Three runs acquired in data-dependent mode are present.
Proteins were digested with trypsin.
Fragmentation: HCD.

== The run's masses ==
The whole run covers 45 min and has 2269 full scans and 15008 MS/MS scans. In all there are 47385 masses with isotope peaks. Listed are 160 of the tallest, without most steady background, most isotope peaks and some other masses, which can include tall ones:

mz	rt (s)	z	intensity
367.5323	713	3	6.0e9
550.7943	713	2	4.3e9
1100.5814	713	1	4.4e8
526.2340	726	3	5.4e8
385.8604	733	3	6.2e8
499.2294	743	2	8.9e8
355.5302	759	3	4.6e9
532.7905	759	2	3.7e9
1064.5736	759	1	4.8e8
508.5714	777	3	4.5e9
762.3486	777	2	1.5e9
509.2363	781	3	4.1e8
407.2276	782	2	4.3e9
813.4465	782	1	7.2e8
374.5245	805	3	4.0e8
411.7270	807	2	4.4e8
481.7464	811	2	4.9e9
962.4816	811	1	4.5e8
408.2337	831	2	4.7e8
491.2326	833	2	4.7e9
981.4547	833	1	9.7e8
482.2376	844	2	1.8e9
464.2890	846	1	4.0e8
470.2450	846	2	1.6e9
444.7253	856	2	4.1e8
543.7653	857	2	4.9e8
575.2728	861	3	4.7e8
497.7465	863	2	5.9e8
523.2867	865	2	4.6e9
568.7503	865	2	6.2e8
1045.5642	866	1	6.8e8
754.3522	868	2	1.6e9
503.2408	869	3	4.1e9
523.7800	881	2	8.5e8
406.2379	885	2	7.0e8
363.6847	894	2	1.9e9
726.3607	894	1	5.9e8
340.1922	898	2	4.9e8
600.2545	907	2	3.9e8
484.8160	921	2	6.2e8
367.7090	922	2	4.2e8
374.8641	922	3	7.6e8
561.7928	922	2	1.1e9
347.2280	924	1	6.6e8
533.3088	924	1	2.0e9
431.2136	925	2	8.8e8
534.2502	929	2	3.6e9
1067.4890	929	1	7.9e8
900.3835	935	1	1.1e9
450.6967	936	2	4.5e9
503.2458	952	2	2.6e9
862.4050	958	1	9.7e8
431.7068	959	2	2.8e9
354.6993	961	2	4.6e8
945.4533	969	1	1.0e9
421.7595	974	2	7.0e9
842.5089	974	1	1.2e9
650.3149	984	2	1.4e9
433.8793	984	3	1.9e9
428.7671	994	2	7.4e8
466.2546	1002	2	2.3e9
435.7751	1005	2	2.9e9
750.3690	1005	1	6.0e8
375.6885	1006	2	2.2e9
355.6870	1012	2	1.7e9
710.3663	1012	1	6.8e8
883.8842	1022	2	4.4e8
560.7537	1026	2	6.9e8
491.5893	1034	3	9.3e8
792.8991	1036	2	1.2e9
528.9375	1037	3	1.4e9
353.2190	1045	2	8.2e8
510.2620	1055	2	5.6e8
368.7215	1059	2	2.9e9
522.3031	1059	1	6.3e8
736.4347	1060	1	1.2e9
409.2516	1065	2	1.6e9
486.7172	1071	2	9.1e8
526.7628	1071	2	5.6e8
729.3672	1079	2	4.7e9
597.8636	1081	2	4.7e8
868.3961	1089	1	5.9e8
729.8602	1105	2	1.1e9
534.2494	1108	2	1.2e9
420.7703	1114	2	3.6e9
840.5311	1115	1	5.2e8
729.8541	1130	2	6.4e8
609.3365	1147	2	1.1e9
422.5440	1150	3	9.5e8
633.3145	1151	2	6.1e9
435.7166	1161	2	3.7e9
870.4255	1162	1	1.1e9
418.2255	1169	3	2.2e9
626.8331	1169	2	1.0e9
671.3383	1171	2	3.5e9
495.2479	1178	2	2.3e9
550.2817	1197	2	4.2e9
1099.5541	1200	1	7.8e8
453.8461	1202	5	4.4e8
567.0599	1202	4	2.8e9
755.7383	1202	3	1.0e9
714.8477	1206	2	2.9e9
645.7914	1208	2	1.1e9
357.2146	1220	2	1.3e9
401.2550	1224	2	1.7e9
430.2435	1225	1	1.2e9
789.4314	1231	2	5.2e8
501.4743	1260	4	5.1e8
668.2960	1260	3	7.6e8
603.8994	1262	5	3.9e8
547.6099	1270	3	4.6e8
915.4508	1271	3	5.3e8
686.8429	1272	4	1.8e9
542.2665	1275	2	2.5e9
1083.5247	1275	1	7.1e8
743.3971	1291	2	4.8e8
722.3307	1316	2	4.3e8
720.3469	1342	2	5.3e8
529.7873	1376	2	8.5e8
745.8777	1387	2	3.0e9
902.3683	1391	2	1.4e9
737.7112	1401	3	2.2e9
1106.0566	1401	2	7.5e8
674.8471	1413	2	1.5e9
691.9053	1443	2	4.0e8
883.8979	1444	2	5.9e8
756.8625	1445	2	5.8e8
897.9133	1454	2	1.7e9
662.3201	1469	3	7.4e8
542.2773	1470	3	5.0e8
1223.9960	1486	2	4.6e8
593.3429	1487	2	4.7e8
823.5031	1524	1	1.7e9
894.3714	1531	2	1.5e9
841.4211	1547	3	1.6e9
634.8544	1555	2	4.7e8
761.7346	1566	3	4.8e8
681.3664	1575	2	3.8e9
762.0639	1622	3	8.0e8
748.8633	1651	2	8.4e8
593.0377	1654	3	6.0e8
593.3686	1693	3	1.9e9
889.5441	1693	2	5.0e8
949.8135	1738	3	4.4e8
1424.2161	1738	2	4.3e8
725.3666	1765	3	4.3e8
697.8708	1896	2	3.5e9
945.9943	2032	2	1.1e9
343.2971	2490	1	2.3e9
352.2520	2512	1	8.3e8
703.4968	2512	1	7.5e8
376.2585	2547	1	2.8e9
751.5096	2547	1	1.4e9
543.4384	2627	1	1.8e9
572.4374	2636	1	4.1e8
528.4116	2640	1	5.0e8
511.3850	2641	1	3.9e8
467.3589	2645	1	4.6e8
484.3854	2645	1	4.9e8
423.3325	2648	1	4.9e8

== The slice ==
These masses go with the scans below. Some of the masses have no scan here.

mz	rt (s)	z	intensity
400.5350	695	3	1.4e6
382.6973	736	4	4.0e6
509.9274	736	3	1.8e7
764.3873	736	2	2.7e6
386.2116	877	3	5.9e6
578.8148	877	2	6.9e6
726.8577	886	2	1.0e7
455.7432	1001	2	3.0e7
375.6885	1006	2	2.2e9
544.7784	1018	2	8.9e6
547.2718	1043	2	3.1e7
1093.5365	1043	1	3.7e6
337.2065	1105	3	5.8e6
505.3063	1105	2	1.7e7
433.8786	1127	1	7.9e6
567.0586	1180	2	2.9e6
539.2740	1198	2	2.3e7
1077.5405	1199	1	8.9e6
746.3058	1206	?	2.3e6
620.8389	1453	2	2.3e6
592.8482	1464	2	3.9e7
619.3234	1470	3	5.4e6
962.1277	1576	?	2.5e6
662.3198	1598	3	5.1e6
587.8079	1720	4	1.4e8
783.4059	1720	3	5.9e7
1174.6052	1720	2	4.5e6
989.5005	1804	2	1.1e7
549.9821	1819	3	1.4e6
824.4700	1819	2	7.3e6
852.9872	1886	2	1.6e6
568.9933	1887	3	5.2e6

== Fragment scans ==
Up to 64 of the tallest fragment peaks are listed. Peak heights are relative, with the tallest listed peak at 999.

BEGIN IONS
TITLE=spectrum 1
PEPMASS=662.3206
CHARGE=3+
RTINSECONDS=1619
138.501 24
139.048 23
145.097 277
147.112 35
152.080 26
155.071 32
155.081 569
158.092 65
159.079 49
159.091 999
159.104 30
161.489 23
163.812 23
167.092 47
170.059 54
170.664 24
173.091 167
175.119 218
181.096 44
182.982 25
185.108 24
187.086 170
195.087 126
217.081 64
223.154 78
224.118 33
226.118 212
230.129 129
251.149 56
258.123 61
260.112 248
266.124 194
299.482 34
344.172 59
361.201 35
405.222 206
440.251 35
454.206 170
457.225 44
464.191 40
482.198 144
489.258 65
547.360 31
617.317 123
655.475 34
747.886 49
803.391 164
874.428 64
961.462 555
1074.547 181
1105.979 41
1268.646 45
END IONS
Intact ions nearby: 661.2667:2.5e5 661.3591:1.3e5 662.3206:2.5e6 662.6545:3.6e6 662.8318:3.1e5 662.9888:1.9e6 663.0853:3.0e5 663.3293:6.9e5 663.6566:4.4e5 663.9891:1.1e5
Fragment annotation: -
Assignment: unassigned

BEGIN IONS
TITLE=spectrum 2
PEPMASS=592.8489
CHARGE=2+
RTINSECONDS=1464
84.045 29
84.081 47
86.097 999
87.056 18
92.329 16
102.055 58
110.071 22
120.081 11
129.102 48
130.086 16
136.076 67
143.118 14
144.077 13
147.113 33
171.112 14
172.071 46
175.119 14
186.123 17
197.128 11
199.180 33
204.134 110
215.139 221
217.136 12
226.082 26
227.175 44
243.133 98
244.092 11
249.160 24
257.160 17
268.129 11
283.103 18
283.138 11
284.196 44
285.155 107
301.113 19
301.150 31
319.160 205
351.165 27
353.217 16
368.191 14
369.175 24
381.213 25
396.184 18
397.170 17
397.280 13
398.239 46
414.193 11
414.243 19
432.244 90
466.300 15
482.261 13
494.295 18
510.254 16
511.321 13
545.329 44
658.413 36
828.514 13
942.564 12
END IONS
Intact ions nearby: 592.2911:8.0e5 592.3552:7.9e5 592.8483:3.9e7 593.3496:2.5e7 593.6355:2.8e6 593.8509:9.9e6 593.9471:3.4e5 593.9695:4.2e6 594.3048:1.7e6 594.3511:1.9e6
Fragment annotation: 147.11 [y1] | 658.41 [y6] | 828.51 [y8] | 942.56 [y9] | 243.13 [b2] | 129.10 [y1-H2O] | 130.09 [y1-NH3] | 510.25 [b5-NH3] | 215.14 [a2] | 143.12 [internal IG-CO] | 171.11 [internal IG] | 199.18 [internal LI-CO] | 226.08 [internal EN-H2O] | 227.18 [internal LI] | 244.09 [internal EN] | 285.16 [internal NIG] | 84.05 [Imm-E-H2O] | 84.08 [Imm-K-NH3] | 86.10 [Imm-L/I] | 87.06 [Imm-N] | 102.06 [Imm-E]
Assignment: IENIGGEVLIK, probability 50%

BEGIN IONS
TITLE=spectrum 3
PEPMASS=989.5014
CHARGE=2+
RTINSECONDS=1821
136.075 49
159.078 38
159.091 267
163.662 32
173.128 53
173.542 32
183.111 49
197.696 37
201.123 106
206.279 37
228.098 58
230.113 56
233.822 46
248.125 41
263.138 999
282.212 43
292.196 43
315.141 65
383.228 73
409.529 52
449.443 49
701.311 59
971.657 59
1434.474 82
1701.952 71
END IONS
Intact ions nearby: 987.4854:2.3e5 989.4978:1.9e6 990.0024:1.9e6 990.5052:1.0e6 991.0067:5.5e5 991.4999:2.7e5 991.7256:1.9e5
Fragment annotation: 263.14 [y2] | 201.12 [b2] | 183.11 [b2-H2O] | 173.13 [a2] | 159.08 [internal AS] | 230.11 [internal TQ] | 159.09 [Imm-W]
Assignment: VTVSLWQGETQVASGTAPF, probability 60%

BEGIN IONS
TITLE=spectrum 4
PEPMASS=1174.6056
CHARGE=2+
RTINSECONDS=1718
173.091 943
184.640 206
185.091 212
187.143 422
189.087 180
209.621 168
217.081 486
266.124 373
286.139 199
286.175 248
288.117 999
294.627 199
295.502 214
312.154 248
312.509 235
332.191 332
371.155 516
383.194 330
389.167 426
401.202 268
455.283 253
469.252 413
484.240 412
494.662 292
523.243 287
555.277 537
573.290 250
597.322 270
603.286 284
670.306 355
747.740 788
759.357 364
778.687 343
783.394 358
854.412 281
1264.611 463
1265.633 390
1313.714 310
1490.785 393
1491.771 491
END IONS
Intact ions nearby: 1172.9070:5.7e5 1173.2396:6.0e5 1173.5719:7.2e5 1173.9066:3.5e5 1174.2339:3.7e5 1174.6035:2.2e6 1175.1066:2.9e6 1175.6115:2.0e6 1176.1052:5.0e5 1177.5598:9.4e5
Fragment annotation: 332.19 [y3] | 469.25 [y4] | 597.32 [y5] | 783.39 [y6] | 854.41 [y7] | 1264.61 [y11] | 1490.79 [y13] | 173.09 [b2] | 288.12 [b3] | 389.17 [b4] | 573.29 [b6] | 759.36 [b8] | 371.16 [b4-H2O] | 484.24 [b5-H2O] | 555.28 [b6-H2O] | 670.31 [b7-H2O] | 189.09 [internal DT-CO] | 217.08 [internal DT] | 266.12 [internal QH] | 286.14 [internal DAV] | 286.18 [internal TLA] | 401.20 [internal ADTL] | 523.24 [internal HAWQ]
Assignment: TADTLADAVLITTAHAWQHQGK, probability 99%

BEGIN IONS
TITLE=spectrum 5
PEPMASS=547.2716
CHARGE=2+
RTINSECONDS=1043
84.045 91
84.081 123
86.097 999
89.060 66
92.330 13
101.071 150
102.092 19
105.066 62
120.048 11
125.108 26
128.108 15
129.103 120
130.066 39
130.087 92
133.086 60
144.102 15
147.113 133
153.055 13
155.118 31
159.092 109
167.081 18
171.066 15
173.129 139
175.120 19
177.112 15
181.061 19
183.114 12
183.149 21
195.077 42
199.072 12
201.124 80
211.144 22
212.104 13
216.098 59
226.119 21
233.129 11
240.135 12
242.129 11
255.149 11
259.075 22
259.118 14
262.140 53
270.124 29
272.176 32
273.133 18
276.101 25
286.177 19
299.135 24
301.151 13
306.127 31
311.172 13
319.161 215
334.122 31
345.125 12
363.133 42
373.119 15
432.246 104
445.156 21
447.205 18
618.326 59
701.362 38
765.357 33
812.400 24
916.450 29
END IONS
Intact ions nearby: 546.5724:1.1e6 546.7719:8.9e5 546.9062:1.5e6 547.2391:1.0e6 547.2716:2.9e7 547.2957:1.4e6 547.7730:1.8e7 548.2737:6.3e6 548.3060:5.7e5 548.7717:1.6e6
Fragment annotation: 147.11 [y1] | 262.14 [y2] | 319.16 [y3] | 432.25 [y4] | 618.33 [y5] | 765.36 [y6] | 201.12 [b2] | 129.10 [y1-H2O] | 130.09 [y1-NH3] | 301.15 [y3-H2O] | 701.36 [y6-CH4SO] | 916.45 [y8-CH4SO] | 183.11 [b2-H2O] | 311.17 [b3-H2O] | 173.13 [a2] | 216.10 [internal SQ] | 276.10 [internal QM[Oxidation]] | 306.13 [internal M[Oxidation]W-CO] | 334.12 [internal M[Oxidation]W] | 345.13 [internal SQM[Oxidation]-H2O] | 363.13 [internal SQM[Oxidation]] | 447.21 [internal M[Oxidation]WI] | 84.05 [Imm-Q-NH3] | 84.08 [Imm-K-NH3] | 86.10 [Imm-L/I] | 101.07 [Imm-Q] | 159.09 [Imm-W]
Assignment: LSQM[Oxidation]WIGDK, probability 99%

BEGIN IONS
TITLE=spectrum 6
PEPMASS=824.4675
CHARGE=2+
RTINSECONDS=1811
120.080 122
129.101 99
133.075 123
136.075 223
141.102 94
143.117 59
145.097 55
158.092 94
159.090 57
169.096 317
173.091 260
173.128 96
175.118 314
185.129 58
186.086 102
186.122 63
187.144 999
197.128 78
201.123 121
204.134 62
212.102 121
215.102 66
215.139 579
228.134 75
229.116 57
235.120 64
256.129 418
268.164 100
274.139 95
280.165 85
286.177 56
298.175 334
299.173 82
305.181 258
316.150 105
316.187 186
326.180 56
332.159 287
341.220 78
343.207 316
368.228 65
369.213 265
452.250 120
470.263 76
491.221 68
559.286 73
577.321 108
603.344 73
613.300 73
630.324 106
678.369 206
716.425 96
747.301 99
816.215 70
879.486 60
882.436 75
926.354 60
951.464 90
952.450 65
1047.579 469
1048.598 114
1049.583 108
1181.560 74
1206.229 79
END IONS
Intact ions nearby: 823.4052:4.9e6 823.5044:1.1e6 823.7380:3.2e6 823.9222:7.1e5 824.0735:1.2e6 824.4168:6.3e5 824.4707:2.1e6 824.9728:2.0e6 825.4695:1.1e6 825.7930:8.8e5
Fragment annotation: 204.13 [y2] | 305.18 [y3] | 603.34 [y6] | 716.43 [y7] | 879.49 [y8] | 1047.58 [y10] | 215.14 [b2] | 316.19 [b3] | 129.10 [y1-H2O] | 186.12 [y2-H2O] | 197.13 [b2-H2O] | 298.18 [b3-H2O] | 369.21 [b4-H2O] | 470.26 [b5-H2O] | 187.14 [a2] | 256.13 [internal TAT-H2O] | 268.16 [internal LTA-H2O] | 274.14 [internal TAT] | 286.18 [internal LTA] | 299.17 [internal LNA] | 332.16 [internal PAY] | 559.29 [internal PAYLN] | 630.32 [internal PAYLNA] | 136.08 [Imm-Y]
Assignment: TLTATLPAYLNALTGK, probability 99%

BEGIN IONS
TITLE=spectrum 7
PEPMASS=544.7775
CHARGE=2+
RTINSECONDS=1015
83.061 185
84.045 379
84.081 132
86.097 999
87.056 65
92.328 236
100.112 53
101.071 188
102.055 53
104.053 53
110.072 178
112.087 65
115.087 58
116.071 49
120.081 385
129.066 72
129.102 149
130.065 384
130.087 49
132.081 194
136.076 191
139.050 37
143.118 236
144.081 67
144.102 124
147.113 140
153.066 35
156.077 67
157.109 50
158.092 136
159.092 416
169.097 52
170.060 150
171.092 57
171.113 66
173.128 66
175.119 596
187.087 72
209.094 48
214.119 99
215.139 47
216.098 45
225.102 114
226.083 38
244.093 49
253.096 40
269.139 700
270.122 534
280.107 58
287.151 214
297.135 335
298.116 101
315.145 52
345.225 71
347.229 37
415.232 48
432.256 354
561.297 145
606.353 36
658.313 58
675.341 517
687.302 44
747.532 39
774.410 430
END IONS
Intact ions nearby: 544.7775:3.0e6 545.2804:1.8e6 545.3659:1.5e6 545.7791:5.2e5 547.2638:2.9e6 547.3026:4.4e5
Fragment annotation: 175.12 [y1] | 345.23 [y3] | 432.26 [y4] | 561.30 [y5] | 675.34 [y6] | 774.41 [y7] | 315.15 [b2] | 157.11 [y1-H2O] | 158.09 [y1-NH3] | 415.23 [y4-NH3] | 658.31 [y6-NH3] | 297.14 [b2-H2O] | 298.12 [b2-NH3] | 101.07 [a1] | 287.15 [a2] | 143.12 [internal GI-CO] | 171.11 [internal GI] | 214.12 [internal VN] | 216.10 [internal NE-CO] | 226.08 [internal NE-H2O] | 244.09 [internal NE] | 84.05 [Imm-E-H2O] | 86.10 [Imm-L/I] | 87.06 [Imm-N] | 102.06 [Imm-E] | 112.09 [Imm-R-NH3] | 159.09 [Imm-W]
Assignment: QWVNESGIR, probability 99%

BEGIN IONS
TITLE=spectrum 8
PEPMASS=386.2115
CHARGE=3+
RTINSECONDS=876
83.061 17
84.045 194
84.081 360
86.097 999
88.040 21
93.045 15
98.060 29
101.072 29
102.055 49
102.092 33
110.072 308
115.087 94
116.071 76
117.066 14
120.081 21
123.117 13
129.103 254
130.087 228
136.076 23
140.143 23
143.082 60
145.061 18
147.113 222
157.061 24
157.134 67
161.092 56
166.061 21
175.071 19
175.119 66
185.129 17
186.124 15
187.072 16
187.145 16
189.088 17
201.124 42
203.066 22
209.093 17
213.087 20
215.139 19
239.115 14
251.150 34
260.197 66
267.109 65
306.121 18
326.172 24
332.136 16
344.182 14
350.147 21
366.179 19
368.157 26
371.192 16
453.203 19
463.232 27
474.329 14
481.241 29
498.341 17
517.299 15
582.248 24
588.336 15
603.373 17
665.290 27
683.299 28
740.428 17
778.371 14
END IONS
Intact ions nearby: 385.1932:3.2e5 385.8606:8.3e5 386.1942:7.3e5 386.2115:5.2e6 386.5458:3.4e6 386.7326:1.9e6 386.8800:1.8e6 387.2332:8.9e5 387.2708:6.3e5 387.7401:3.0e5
Fragment annotation: 147.11 [y1] | 260.20 [y2] | 187.15 [y3^2] | 474.33 [y4] | 603.37 [y5] | 740.43 [y6] | 189.09 [b2] | 683.30 [b6] | 129.10 [y1-H2O] | 130.09 [y1-NH3] | 665.29 [b6-H2O] | 161.09 [a2] | 175.07 [internal SD-CO] | 203.07 [internal SD] | 215.14 [internal TI] | 239.12 [internal HE-CO] | 251.15 [internal IH] | 267.11 [internal HE] | 326.17 [internal ETI-H2O] | 344.18 [internal ETI] | 350.15 [internal HET-H2O] | 366.18 [internal DIH] | 368.16 [internal HET] | 481.24 [internal IHET] | 84.05 [Imm-E-H2O] | 84.08 [Imm-K-NH3] | 86.10 [Imm-L/I] | 88.04 [Imm-D] | 102.06 [Imm-E] | 110.07 [Imm-H]
Assignment: TSDIHETIIK, probability 99%

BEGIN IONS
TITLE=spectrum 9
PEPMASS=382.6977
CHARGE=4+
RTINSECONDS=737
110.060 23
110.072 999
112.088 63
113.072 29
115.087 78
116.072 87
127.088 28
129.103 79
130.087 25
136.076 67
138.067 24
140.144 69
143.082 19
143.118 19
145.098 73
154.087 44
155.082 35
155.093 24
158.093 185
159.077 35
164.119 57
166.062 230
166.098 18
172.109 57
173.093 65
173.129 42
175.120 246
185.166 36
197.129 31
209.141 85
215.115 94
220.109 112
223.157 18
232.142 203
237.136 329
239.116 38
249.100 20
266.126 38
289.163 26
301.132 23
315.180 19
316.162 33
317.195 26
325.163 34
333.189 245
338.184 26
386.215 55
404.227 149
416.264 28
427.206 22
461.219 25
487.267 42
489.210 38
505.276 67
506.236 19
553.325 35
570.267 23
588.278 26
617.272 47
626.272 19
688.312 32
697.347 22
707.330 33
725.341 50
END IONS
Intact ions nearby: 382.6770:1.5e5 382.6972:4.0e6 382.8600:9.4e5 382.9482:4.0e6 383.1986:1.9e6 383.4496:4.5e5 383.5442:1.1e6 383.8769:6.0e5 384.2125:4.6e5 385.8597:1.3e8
Fragment annotation: 175.12 [y1] | 232.14 [y2] | 333.19 [y3] | 404.23 [y4] | 505.28 [y5] | 237.14 [b2] | 338.18 [b3] | 588.28 [b5] | 725.34 [b6] | 427.21 [b7^2] | 158.09 [y1-NH3] | 215.12 [y2-NH3] | 315.18 [y3-H2O] | 316.16 [y3-NH3] | 386.22 [y4-H2O] | 487.27 [y5-H2O] | 570.27 [b5-H2O] | 707.33 [b6-H2O] | 209.14 [a2] | 697.35 [a6] | 145.10 [internal TA-CO] | 155.08 [internal TA-H2O] | 159.08 [internal TG] | 173.09 [internal TA] | 239.12 [internal HT] | 266.13 [internal HQ] | 301.13 [internal YH] | 489.21 [internal HTSY] | 110.07 [Imm-H] | 112.09 [Imm-R-NH3] | 136.08 [Imm-Y]
Assignment: VHTSYHQAVTATGR, probability 99%

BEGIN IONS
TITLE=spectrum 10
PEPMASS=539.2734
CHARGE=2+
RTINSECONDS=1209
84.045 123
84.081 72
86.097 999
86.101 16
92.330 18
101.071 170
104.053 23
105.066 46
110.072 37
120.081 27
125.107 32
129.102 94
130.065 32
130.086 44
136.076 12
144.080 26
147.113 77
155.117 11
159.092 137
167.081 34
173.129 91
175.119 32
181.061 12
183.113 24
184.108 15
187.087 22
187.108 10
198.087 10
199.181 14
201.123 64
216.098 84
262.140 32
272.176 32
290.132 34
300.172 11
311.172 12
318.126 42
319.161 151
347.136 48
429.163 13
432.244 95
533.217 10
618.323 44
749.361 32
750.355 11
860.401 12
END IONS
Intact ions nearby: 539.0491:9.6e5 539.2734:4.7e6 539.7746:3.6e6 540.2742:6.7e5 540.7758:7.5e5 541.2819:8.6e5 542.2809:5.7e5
Compared with scan 5, the neutral mass is about 16.00 Da lighter. Recurring here: that scan's b2, y1, y2, y3, y4 and y5. Moved by the same mass: that scan's y6 to 749.36.
Fragment annotation: 147.11 [y1] | 262.14 [y2] | 319.16 [y3] | 432.24 [y4] | 618.32 [y5] | 749.36 [y6] | 201.12 [b2] | 129.10 [y1-H2O] | 130.09 [y1-NH3] | 860.40 [y7-NH3] | 183.11 [b2-H2O] | 311.17 [b3-H2O] | 173.13 [a2] | 198.09 [internal SQ-H2O] | 216.10 [internal SQ] | 272.18 [internal WI-CO] | 290.13 [internal MW-CO] | 300.17 [internal WI] | 318.13 [internal MW] | 347.14 [internal SQM] | 533.22 [internal SQMW] | 84.05 [Imm-Q-NH3] | 84.08 [Imm-K-NH3] | 86.10 [Imm-L/I] | 101.07 [Imm-Q] | 104.05 [Imm-M] | 159.09 [Imm-W]
Assignment: LSQMWIGDK, probability 99%

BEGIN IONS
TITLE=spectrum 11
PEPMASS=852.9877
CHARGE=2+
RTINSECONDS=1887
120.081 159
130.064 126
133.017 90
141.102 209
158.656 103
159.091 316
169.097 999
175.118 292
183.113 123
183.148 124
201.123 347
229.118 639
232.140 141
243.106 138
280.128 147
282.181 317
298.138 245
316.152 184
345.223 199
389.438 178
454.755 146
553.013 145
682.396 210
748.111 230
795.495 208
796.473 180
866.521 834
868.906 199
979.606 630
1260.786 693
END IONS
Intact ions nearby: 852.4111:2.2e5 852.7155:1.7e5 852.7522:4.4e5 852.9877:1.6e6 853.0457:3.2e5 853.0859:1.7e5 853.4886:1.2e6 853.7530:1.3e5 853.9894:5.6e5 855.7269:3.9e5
Fragment annotation: 175.12 [y1] | 232.14 [y2] | 345.22 [y3] | 682.40 [y6] | 795.50 [y7] | 866.52 [y8] | 979.61 [y9] | 1260.79 [y12] | 229.12 [b2] | 316.15 [b3] | 298.14 [b3-H2O] | 201.12 [a2] | 141.10 [internal PA-CO] | 169.10 [internal PA] | 282.18 [internal PAL]
Assignment: LDSEPALIALHSLLGR, probability 99%

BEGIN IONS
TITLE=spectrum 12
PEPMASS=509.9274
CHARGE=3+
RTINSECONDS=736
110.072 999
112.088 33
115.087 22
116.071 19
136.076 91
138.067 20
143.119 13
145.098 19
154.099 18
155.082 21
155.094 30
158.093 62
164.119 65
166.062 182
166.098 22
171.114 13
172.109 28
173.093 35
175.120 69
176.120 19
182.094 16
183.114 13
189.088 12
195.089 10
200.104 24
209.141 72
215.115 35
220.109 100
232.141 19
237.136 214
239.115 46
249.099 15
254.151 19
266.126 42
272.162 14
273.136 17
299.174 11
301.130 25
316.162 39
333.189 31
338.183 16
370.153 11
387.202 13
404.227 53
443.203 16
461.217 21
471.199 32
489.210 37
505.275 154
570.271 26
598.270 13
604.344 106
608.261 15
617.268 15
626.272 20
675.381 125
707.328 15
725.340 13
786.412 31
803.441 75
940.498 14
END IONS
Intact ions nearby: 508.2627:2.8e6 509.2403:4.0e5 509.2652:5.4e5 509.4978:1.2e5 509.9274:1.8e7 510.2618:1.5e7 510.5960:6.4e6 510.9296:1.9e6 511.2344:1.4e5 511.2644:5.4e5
The same neutral mass as scan 9, at another charge and at about the same time. The peaks in common include that scan's b2, b3, b6, y1, y2, y3, y4 and y5.
Fragment annotation: 175.12 [y1] | 232.14 [y2] | 333.19 [y3] | 404.23 [y4] | 505.28 [y5] | 604.34 [y6] | 675.38 [y7] | 803.44 [y8] | 940.50 [y9] | 237.14 [b2] | 338.18 [b3] | 725.34 [b6] | 158.09 [y1-NH3] | 215.12 [y2-NH3] | 316.16 [y3-NH3] | 387.20 [y4-NH3] | 786.41 [y8-NH3] | 570.27 [b5-H2O] | 707.33 [b6-H2O] | 209.14 [a2] | 143.12 [internal AV-CO] | 145.10 [internal TA-CO] | 155.08 [internal TA-H2O] | 171.11 [internal AV] | 172.11 [internal QA-CO] | 173.09 [internal TA] | 189.09 [internal TS] | 200.10 [internal QA] | 239.12 [internal HT] | 254.15 [internal AVT-H2O] | 266.13 [internal HQ] | 272.16 [internal AVT] | 273.14 [internal YH-CO] | 299.17 [internal QAV] | 301.13 [internal YH] | 489.21 [internal HTSY] | 110.07 [Imm-H] | 112.09 [Imm-R-NH3] | 136.08 [Imm-Y]
Assignment: VHTSYHQAVTATGR, probability 99%

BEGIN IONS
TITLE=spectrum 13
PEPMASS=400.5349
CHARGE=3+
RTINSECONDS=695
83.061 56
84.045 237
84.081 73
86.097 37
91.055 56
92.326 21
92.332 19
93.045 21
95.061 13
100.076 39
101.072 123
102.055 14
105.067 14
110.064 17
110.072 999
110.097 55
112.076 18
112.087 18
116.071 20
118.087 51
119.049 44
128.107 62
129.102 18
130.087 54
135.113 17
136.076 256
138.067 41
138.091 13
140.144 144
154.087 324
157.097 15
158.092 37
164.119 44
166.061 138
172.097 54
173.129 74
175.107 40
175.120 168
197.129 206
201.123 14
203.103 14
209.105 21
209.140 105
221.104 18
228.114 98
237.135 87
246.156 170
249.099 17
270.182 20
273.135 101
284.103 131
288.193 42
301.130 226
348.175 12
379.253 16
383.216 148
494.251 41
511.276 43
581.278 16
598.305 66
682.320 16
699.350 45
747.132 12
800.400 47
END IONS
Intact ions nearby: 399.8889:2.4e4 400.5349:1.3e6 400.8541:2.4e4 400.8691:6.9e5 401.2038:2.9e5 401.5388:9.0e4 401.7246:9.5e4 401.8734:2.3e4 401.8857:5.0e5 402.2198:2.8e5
Fragment annotation: 175.12 [y1] | 246.16 [y2] | 383.22 [y3] | 511.28 [y4] | 598.31 [y5] | 699.35 [y6] | 800.40 [y7] | 301.13 [b2] | 158.09 [y1-NH3] | 494.25 [y4-NH3] | 581.28 [y5-NH3] | 682.32 [y6-NH3] | 273.14 [a2] | 173.13 [internal VT-CO] | 175.11 [internal TT-CO] | 201.12 [internal VT] | 203.10 [internal TT] | 209.11 [internal HA] | 209.14 [internal HV-CO] | 237.14 [internal HV] | 84.05 [Imm-Q-NH3] | 101.07 [Imm-Q] | 110.07 [Imm-H] | 112.09 [Imm-R-NH3] | 136.08 [Imm-Y]
Assignment: YHVTTSQHAR, probability 99%

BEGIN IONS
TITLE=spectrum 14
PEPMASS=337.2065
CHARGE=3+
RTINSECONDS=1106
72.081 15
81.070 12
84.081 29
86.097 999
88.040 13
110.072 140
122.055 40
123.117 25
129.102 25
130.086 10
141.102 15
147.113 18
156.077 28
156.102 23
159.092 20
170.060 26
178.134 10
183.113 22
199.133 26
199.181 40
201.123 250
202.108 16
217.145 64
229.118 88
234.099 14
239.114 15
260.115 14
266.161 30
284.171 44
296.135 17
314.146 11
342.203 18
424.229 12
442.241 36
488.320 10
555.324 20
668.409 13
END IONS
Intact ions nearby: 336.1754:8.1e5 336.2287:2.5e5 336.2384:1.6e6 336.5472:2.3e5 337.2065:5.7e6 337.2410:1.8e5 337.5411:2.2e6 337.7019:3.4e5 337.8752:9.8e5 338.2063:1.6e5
Fragment annotation: 147.11 [y1] | 284.17 [y2] | 442.24 [y4] | 555.32 [y5] | 668.41 [y6] | 229.12 [b2] | 342.20 [b3] | 129.10 [y1-H2O] | 130.09 [y1-NH3] | 266.16 [y2-H2O] | 424.23 [y4-H2O] | 201.12 [a2] | 239.11 [internal TH] | 296.14 [internal GTH] | 84.08 [Imm-K-NH3] | 86.10 [Imm-L/I] | 88.04 [Imm-D] | 110.07 [Imm-H]
Assignment: IDILIGTHK, probability 99%

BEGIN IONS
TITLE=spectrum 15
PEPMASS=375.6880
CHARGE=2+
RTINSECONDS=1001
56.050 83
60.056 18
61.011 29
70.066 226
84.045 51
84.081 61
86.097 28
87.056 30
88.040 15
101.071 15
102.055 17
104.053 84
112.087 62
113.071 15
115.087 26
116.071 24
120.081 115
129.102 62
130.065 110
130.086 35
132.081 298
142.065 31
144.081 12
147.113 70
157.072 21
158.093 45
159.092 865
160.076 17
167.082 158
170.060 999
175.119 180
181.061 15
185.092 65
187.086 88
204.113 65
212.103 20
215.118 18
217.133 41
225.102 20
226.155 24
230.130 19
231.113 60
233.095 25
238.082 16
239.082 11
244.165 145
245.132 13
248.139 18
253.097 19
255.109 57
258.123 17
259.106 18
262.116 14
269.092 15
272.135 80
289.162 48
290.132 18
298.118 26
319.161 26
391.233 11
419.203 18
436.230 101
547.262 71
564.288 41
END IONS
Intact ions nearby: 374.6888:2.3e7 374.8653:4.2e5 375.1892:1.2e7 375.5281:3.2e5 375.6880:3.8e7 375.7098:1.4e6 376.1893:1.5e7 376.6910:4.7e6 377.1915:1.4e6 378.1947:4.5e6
Fragment annotation: -
Assignment: none found

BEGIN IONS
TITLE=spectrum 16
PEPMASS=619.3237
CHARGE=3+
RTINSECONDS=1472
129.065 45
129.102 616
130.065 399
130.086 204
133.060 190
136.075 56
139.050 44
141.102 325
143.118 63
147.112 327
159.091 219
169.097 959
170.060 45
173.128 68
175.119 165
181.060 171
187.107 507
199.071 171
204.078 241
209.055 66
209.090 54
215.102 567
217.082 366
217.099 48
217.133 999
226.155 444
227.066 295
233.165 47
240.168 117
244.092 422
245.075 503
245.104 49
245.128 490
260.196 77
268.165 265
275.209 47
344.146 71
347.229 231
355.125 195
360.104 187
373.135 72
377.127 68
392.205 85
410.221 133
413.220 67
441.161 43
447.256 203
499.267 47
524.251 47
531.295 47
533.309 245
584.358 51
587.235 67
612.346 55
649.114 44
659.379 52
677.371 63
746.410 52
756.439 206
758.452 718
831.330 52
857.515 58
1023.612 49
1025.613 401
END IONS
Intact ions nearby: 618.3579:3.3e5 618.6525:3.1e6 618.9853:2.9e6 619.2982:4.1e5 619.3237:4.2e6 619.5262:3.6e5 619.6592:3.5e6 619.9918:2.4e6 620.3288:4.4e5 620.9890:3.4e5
Fragment annotation: 147.11 [y1] | 260.20 [y2] | 347.23 [y3] | 533.31 [y4] | 758.45 [y6] | 857.52 [y7] | 1025.61 [y9] | 215.10 [b2] | 344.15 [b3] | 587.24 [b5] | 129.10 [y1-H2O] | 130.09 [y1-NH3] | 441.16 [b4-H2O] | 187.11 [a2] | 268.17 [internal PAV] | 355.13 [internal EDQ-H2O] | 360.10 [internal DED] | 373.14 [internal EDQ] | 413.22 [internal PFPA] | 499.27 [internal PKWS] | 612.35 [internal PKWSI] | 159.09 [Imm-W]
Assignment: VDEDQPFPAVPKWSIK, probability 99%

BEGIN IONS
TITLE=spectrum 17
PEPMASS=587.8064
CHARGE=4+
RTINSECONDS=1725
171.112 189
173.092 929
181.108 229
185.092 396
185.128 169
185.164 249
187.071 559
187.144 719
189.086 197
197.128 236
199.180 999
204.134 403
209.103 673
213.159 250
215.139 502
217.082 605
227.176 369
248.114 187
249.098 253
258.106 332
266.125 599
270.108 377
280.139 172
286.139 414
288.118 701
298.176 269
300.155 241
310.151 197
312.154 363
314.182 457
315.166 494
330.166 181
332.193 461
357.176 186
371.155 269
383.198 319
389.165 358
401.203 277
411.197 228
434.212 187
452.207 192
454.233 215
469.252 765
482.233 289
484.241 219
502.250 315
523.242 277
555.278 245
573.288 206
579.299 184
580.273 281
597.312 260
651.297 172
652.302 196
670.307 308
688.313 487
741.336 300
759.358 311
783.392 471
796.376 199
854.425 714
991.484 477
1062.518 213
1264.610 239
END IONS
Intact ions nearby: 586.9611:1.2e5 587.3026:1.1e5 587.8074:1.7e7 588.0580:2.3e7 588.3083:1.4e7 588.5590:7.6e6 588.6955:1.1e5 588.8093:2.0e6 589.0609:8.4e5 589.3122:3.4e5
The same neutral mass as scan 4, at another charge and at about the same time. Shared peaks include that scan's b6, b8, y3, y4, y5, y6, y7 and y11.
Fragment annotation: 204.13 [y2] | 332.19 [y3] | 469.25 [y4] | 597.31 [y5] | 783.39 [y6] | 854.43 [y7] | 991.48 [y8] | 1062.52 [y9] | 1264.61 [y11] | 173.09 [b2] | 288.12 [b3] | 389.17 [b4] | 502.25 [b5] | 573.29 [b6] | 688.31 [b7] | 759.36 [b8] | 314.18 [y3-H2O] | 315.17 [y3-NH3] | 270.11 [b3-H2O] | 371.16 [b4-H2O] | 484.24 [b5-H2O] | 555.28 [b6-H2O] | 670.31 [b7-H2O] | 741.34 [b8-H2O] | 171.11 [internal AV] | 181.11 [internal AH-CO] | 185.13 [internal LA] | 185.16 [internal VL-CO] | 187.07 [internal AD] | 187.14 [internal TL-CO] | 189.09 [internal DT-CO] | 197.13 [internal TL-H2O] | 199.18 [internal LI-CO] | 209.10 [internal AH] | 213.16 [internal VL] | 215.14 [internal TL] | 217.08 [internal DT] | 227.18 [internal LI] | 258.11 [internal ADA] | 266.13 [internal QH] | 280.14 [internal AHA] | 286.14 [internal DAV] | 300.16 [internal LAD] | 310.15 [internal TAH] | 312.15 [internal DTL-H2O] | 330.17 [internal DTL] | 357.18 [internal ADAV] | 401.20 [internal ADTL] | 411.20 [internal TTAH] | 452.21 [internal WQH] | 523.24 [internal HAWQ]
Assignment: TADTLADAVLITTAHAWQHQGK, probability 99%

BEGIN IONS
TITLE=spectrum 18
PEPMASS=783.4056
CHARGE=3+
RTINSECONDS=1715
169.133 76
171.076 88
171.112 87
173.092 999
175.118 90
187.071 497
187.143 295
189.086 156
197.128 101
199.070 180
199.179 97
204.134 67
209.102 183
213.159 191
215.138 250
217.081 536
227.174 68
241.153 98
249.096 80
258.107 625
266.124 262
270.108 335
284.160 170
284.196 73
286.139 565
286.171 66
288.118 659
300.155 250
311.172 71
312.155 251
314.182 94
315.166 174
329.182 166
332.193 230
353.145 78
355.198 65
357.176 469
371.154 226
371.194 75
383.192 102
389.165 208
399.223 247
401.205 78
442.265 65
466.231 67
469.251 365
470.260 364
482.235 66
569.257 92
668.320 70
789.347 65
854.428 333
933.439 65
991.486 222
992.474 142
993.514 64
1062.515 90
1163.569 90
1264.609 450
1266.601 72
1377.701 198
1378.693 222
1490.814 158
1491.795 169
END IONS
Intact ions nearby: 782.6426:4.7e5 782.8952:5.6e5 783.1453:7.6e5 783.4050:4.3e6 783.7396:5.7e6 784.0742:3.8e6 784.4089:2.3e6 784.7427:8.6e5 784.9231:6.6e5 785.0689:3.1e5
Same neutral mass as scan 17, at another charge and at about the same time. The peaks in common include that scan's b4, y2, y3, y4, y7, y8, y9 and y11.
Fragment annotation: 204.13 [y2] | 332.19 [y3] | 469.25 [y4] | 854.43 [y7] | 991.49 [y8] | 1062.52 [y9] | 1163.57 [y10] | 1264.61 [y11] | 1377.70 [y12] | 173.09 [b2] | 288.12 [b3] | 389.17 [b4] | 314.18 [y3-H2O] | 315.17 [y3-NH3] | 270.11 [b3-H2O] | 371.15 [b4-H2O] | 258.11 [internal ADA] | 284.20 [internal AVL] | 286.14 [internal DAV] | 300.16 [internal LAD] | 357.18 [internal ADAV] | 371.19 [internal LADA] | 399.22 [internal DAVL] | 401.21 [internal ADTL] | 1378.69 [y12 isotope]
Assignment: TADTLADAVLITTAHAWQHQGK, probability 99%

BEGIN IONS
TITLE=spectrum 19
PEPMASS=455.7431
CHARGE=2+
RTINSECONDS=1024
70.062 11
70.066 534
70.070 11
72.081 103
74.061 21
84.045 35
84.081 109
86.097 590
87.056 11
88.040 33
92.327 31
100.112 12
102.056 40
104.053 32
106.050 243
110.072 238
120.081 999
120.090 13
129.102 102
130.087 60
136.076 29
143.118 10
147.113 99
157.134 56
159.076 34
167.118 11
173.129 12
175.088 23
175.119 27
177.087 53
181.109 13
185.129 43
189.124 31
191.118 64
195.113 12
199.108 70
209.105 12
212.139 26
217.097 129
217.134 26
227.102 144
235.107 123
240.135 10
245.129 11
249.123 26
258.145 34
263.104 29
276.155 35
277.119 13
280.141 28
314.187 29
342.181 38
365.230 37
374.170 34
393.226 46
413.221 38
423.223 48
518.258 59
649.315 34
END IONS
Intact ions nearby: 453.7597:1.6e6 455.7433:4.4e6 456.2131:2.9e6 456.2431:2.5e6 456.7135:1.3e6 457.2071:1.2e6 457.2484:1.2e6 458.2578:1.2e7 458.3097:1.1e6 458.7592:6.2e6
Fragment annotation: 106.05 [y1] | 177.09 [y2] | 518.26 [y5] | 185.13 [b2] | 393.23 [b4] | 88.04 [y1-H2O] | 159.08 [y2-H2O] | 167.12 [b2-H2O] | 157.13 [a2] | 365.23 [a4] | 181.11 [internal AH-CO] | 195.11 [internal PP] | 209.11 [internal AH] | 217.13 [internal PF-CO] | 245.13 [internal PF] | 280.14 [internal AAH] | 342.18 [internal PPF] | 413.22 [internal PPFA] | 70.07 [Imm-P] | 86.10 [Imm-L/I] | 110.07 [Imm-H] | 120.08 [Imm-F]
Assignment: LAAHPPFAS, probability 30%

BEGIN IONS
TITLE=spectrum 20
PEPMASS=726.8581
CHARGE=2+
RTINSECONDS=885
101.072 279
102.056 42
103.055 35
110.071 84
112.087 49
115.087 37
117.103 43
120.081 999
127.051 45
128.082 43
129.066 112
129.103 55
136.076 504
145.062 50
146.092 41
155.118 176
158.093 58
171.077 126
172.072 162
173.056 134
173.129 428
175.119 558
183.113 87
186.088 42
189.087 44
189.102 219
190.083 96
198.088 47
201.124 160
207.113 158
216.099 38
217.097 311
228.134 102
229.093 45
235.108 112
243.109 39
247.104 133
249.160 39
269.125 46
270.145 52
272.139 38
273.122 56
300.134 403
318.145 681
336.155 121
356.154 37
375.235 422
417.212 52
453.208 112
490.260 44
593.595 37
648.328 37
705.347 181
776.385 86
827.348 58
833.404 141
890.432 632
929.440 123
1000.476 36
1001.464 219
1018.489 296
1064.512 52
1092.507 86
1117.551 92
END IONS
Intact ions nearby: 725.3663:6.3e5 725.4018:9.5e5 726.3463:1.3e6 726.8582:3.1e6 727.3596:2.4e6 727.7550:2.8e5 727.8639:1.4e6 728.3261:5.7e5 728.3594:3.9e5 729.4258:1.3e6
Fragment annotation: 175.12 [y1] | 375.24 [y3] | 490.26 [y4] | 648.33 [y6] | 705.35 [y7] | 776.39 [y8] | 833.40 [y9] | 417.21 [y9^2] | 890.43 [y10] | 1018.49 [y11] | 1117.55 [y12] | 235.11 [b2] | 336.16 [b3] | 158.09 [y1-NH3] | 1000.48 [y11-H2O] | 1001.46 [y11-NH3] | 217.10 [b2-H2O] | 318.15 [b3-H2O] | 207.11 [a2] | 127.05 [internal GS-H2O] | 129.07 [internal GA] | 145.06 [internal GS] | 171.08 [internal ST-H2O] | 173.13 [internal TV-CO] | 183.11 [internal TV-H2O] | 186.09 [internal QG] | 189.09 [internal ST] | 198.09 [internal AGS-H2O] | 201.12 [internal TV] | 216.10 [internal AGS] | 228.13 [internal VQ] | 243.11 [internal QGG] | 101.07 [Imm-Q] | 112.09 [Imm-R-NH3] | 120.08 [Imm-F]
Assignment: FSTVQGGAGSADTVR, probability 99%

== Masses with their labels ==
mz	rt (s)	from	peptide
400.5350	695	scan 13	YHVTTSQHAR
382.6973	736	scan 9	VHTSYHQAVTATGR
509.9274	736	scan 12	VHTSYHQAVTATGR
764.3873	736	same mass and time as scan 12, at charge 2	VHTSYHQAVTATGR
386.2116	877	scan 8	TSDIHETIIK
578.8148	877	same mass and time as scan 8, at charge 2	TSDIHETIIK
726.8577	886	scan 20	FSTVQGGAGSADTVR
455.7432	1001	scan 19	LAAHPPFAS (only a guess)
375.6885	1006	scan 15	no label
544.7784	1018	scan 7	QWVNESGIR
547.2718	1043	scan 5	LSQM[Oxidation]WIGDK
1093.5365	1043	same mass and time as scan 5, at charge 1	LSQM[Oxidation]WIGDK
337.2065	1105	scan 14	IDILIGTHK
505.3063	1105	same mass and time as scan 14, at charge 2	IDILIGTHK
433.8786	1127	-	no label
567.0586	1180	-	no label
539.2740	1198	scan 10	LSQMWIGDK
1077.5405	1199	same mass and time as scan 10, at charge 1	LSQMWIGDK
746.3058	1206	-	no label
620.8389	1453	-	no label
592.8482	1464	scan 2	IENIGGEVLIK (uncertain)
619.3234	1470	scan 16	VDEDQPFPAVPKWSIK
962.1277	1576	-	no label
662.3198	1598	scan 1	no label
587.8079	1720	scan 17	TADTLADAVLITTAHAWQHQGK
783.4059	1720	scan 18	TADTLADAVLITTAHAWQHQGK
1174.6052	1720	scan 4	TADTLADAVLITTAHAWQHQGK
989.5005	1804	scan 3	VTVSLWQGETQVASGTAPF (uncertain)
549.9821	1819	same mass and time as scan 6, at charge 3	TLTATLPAYLNALTGK
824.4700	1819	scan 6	TLTATLPAYLNALTGK
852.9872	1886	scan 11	LDSEPALIALHSLLGR
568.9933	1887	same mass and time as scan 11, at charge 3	LDSEPALIALHSLLGR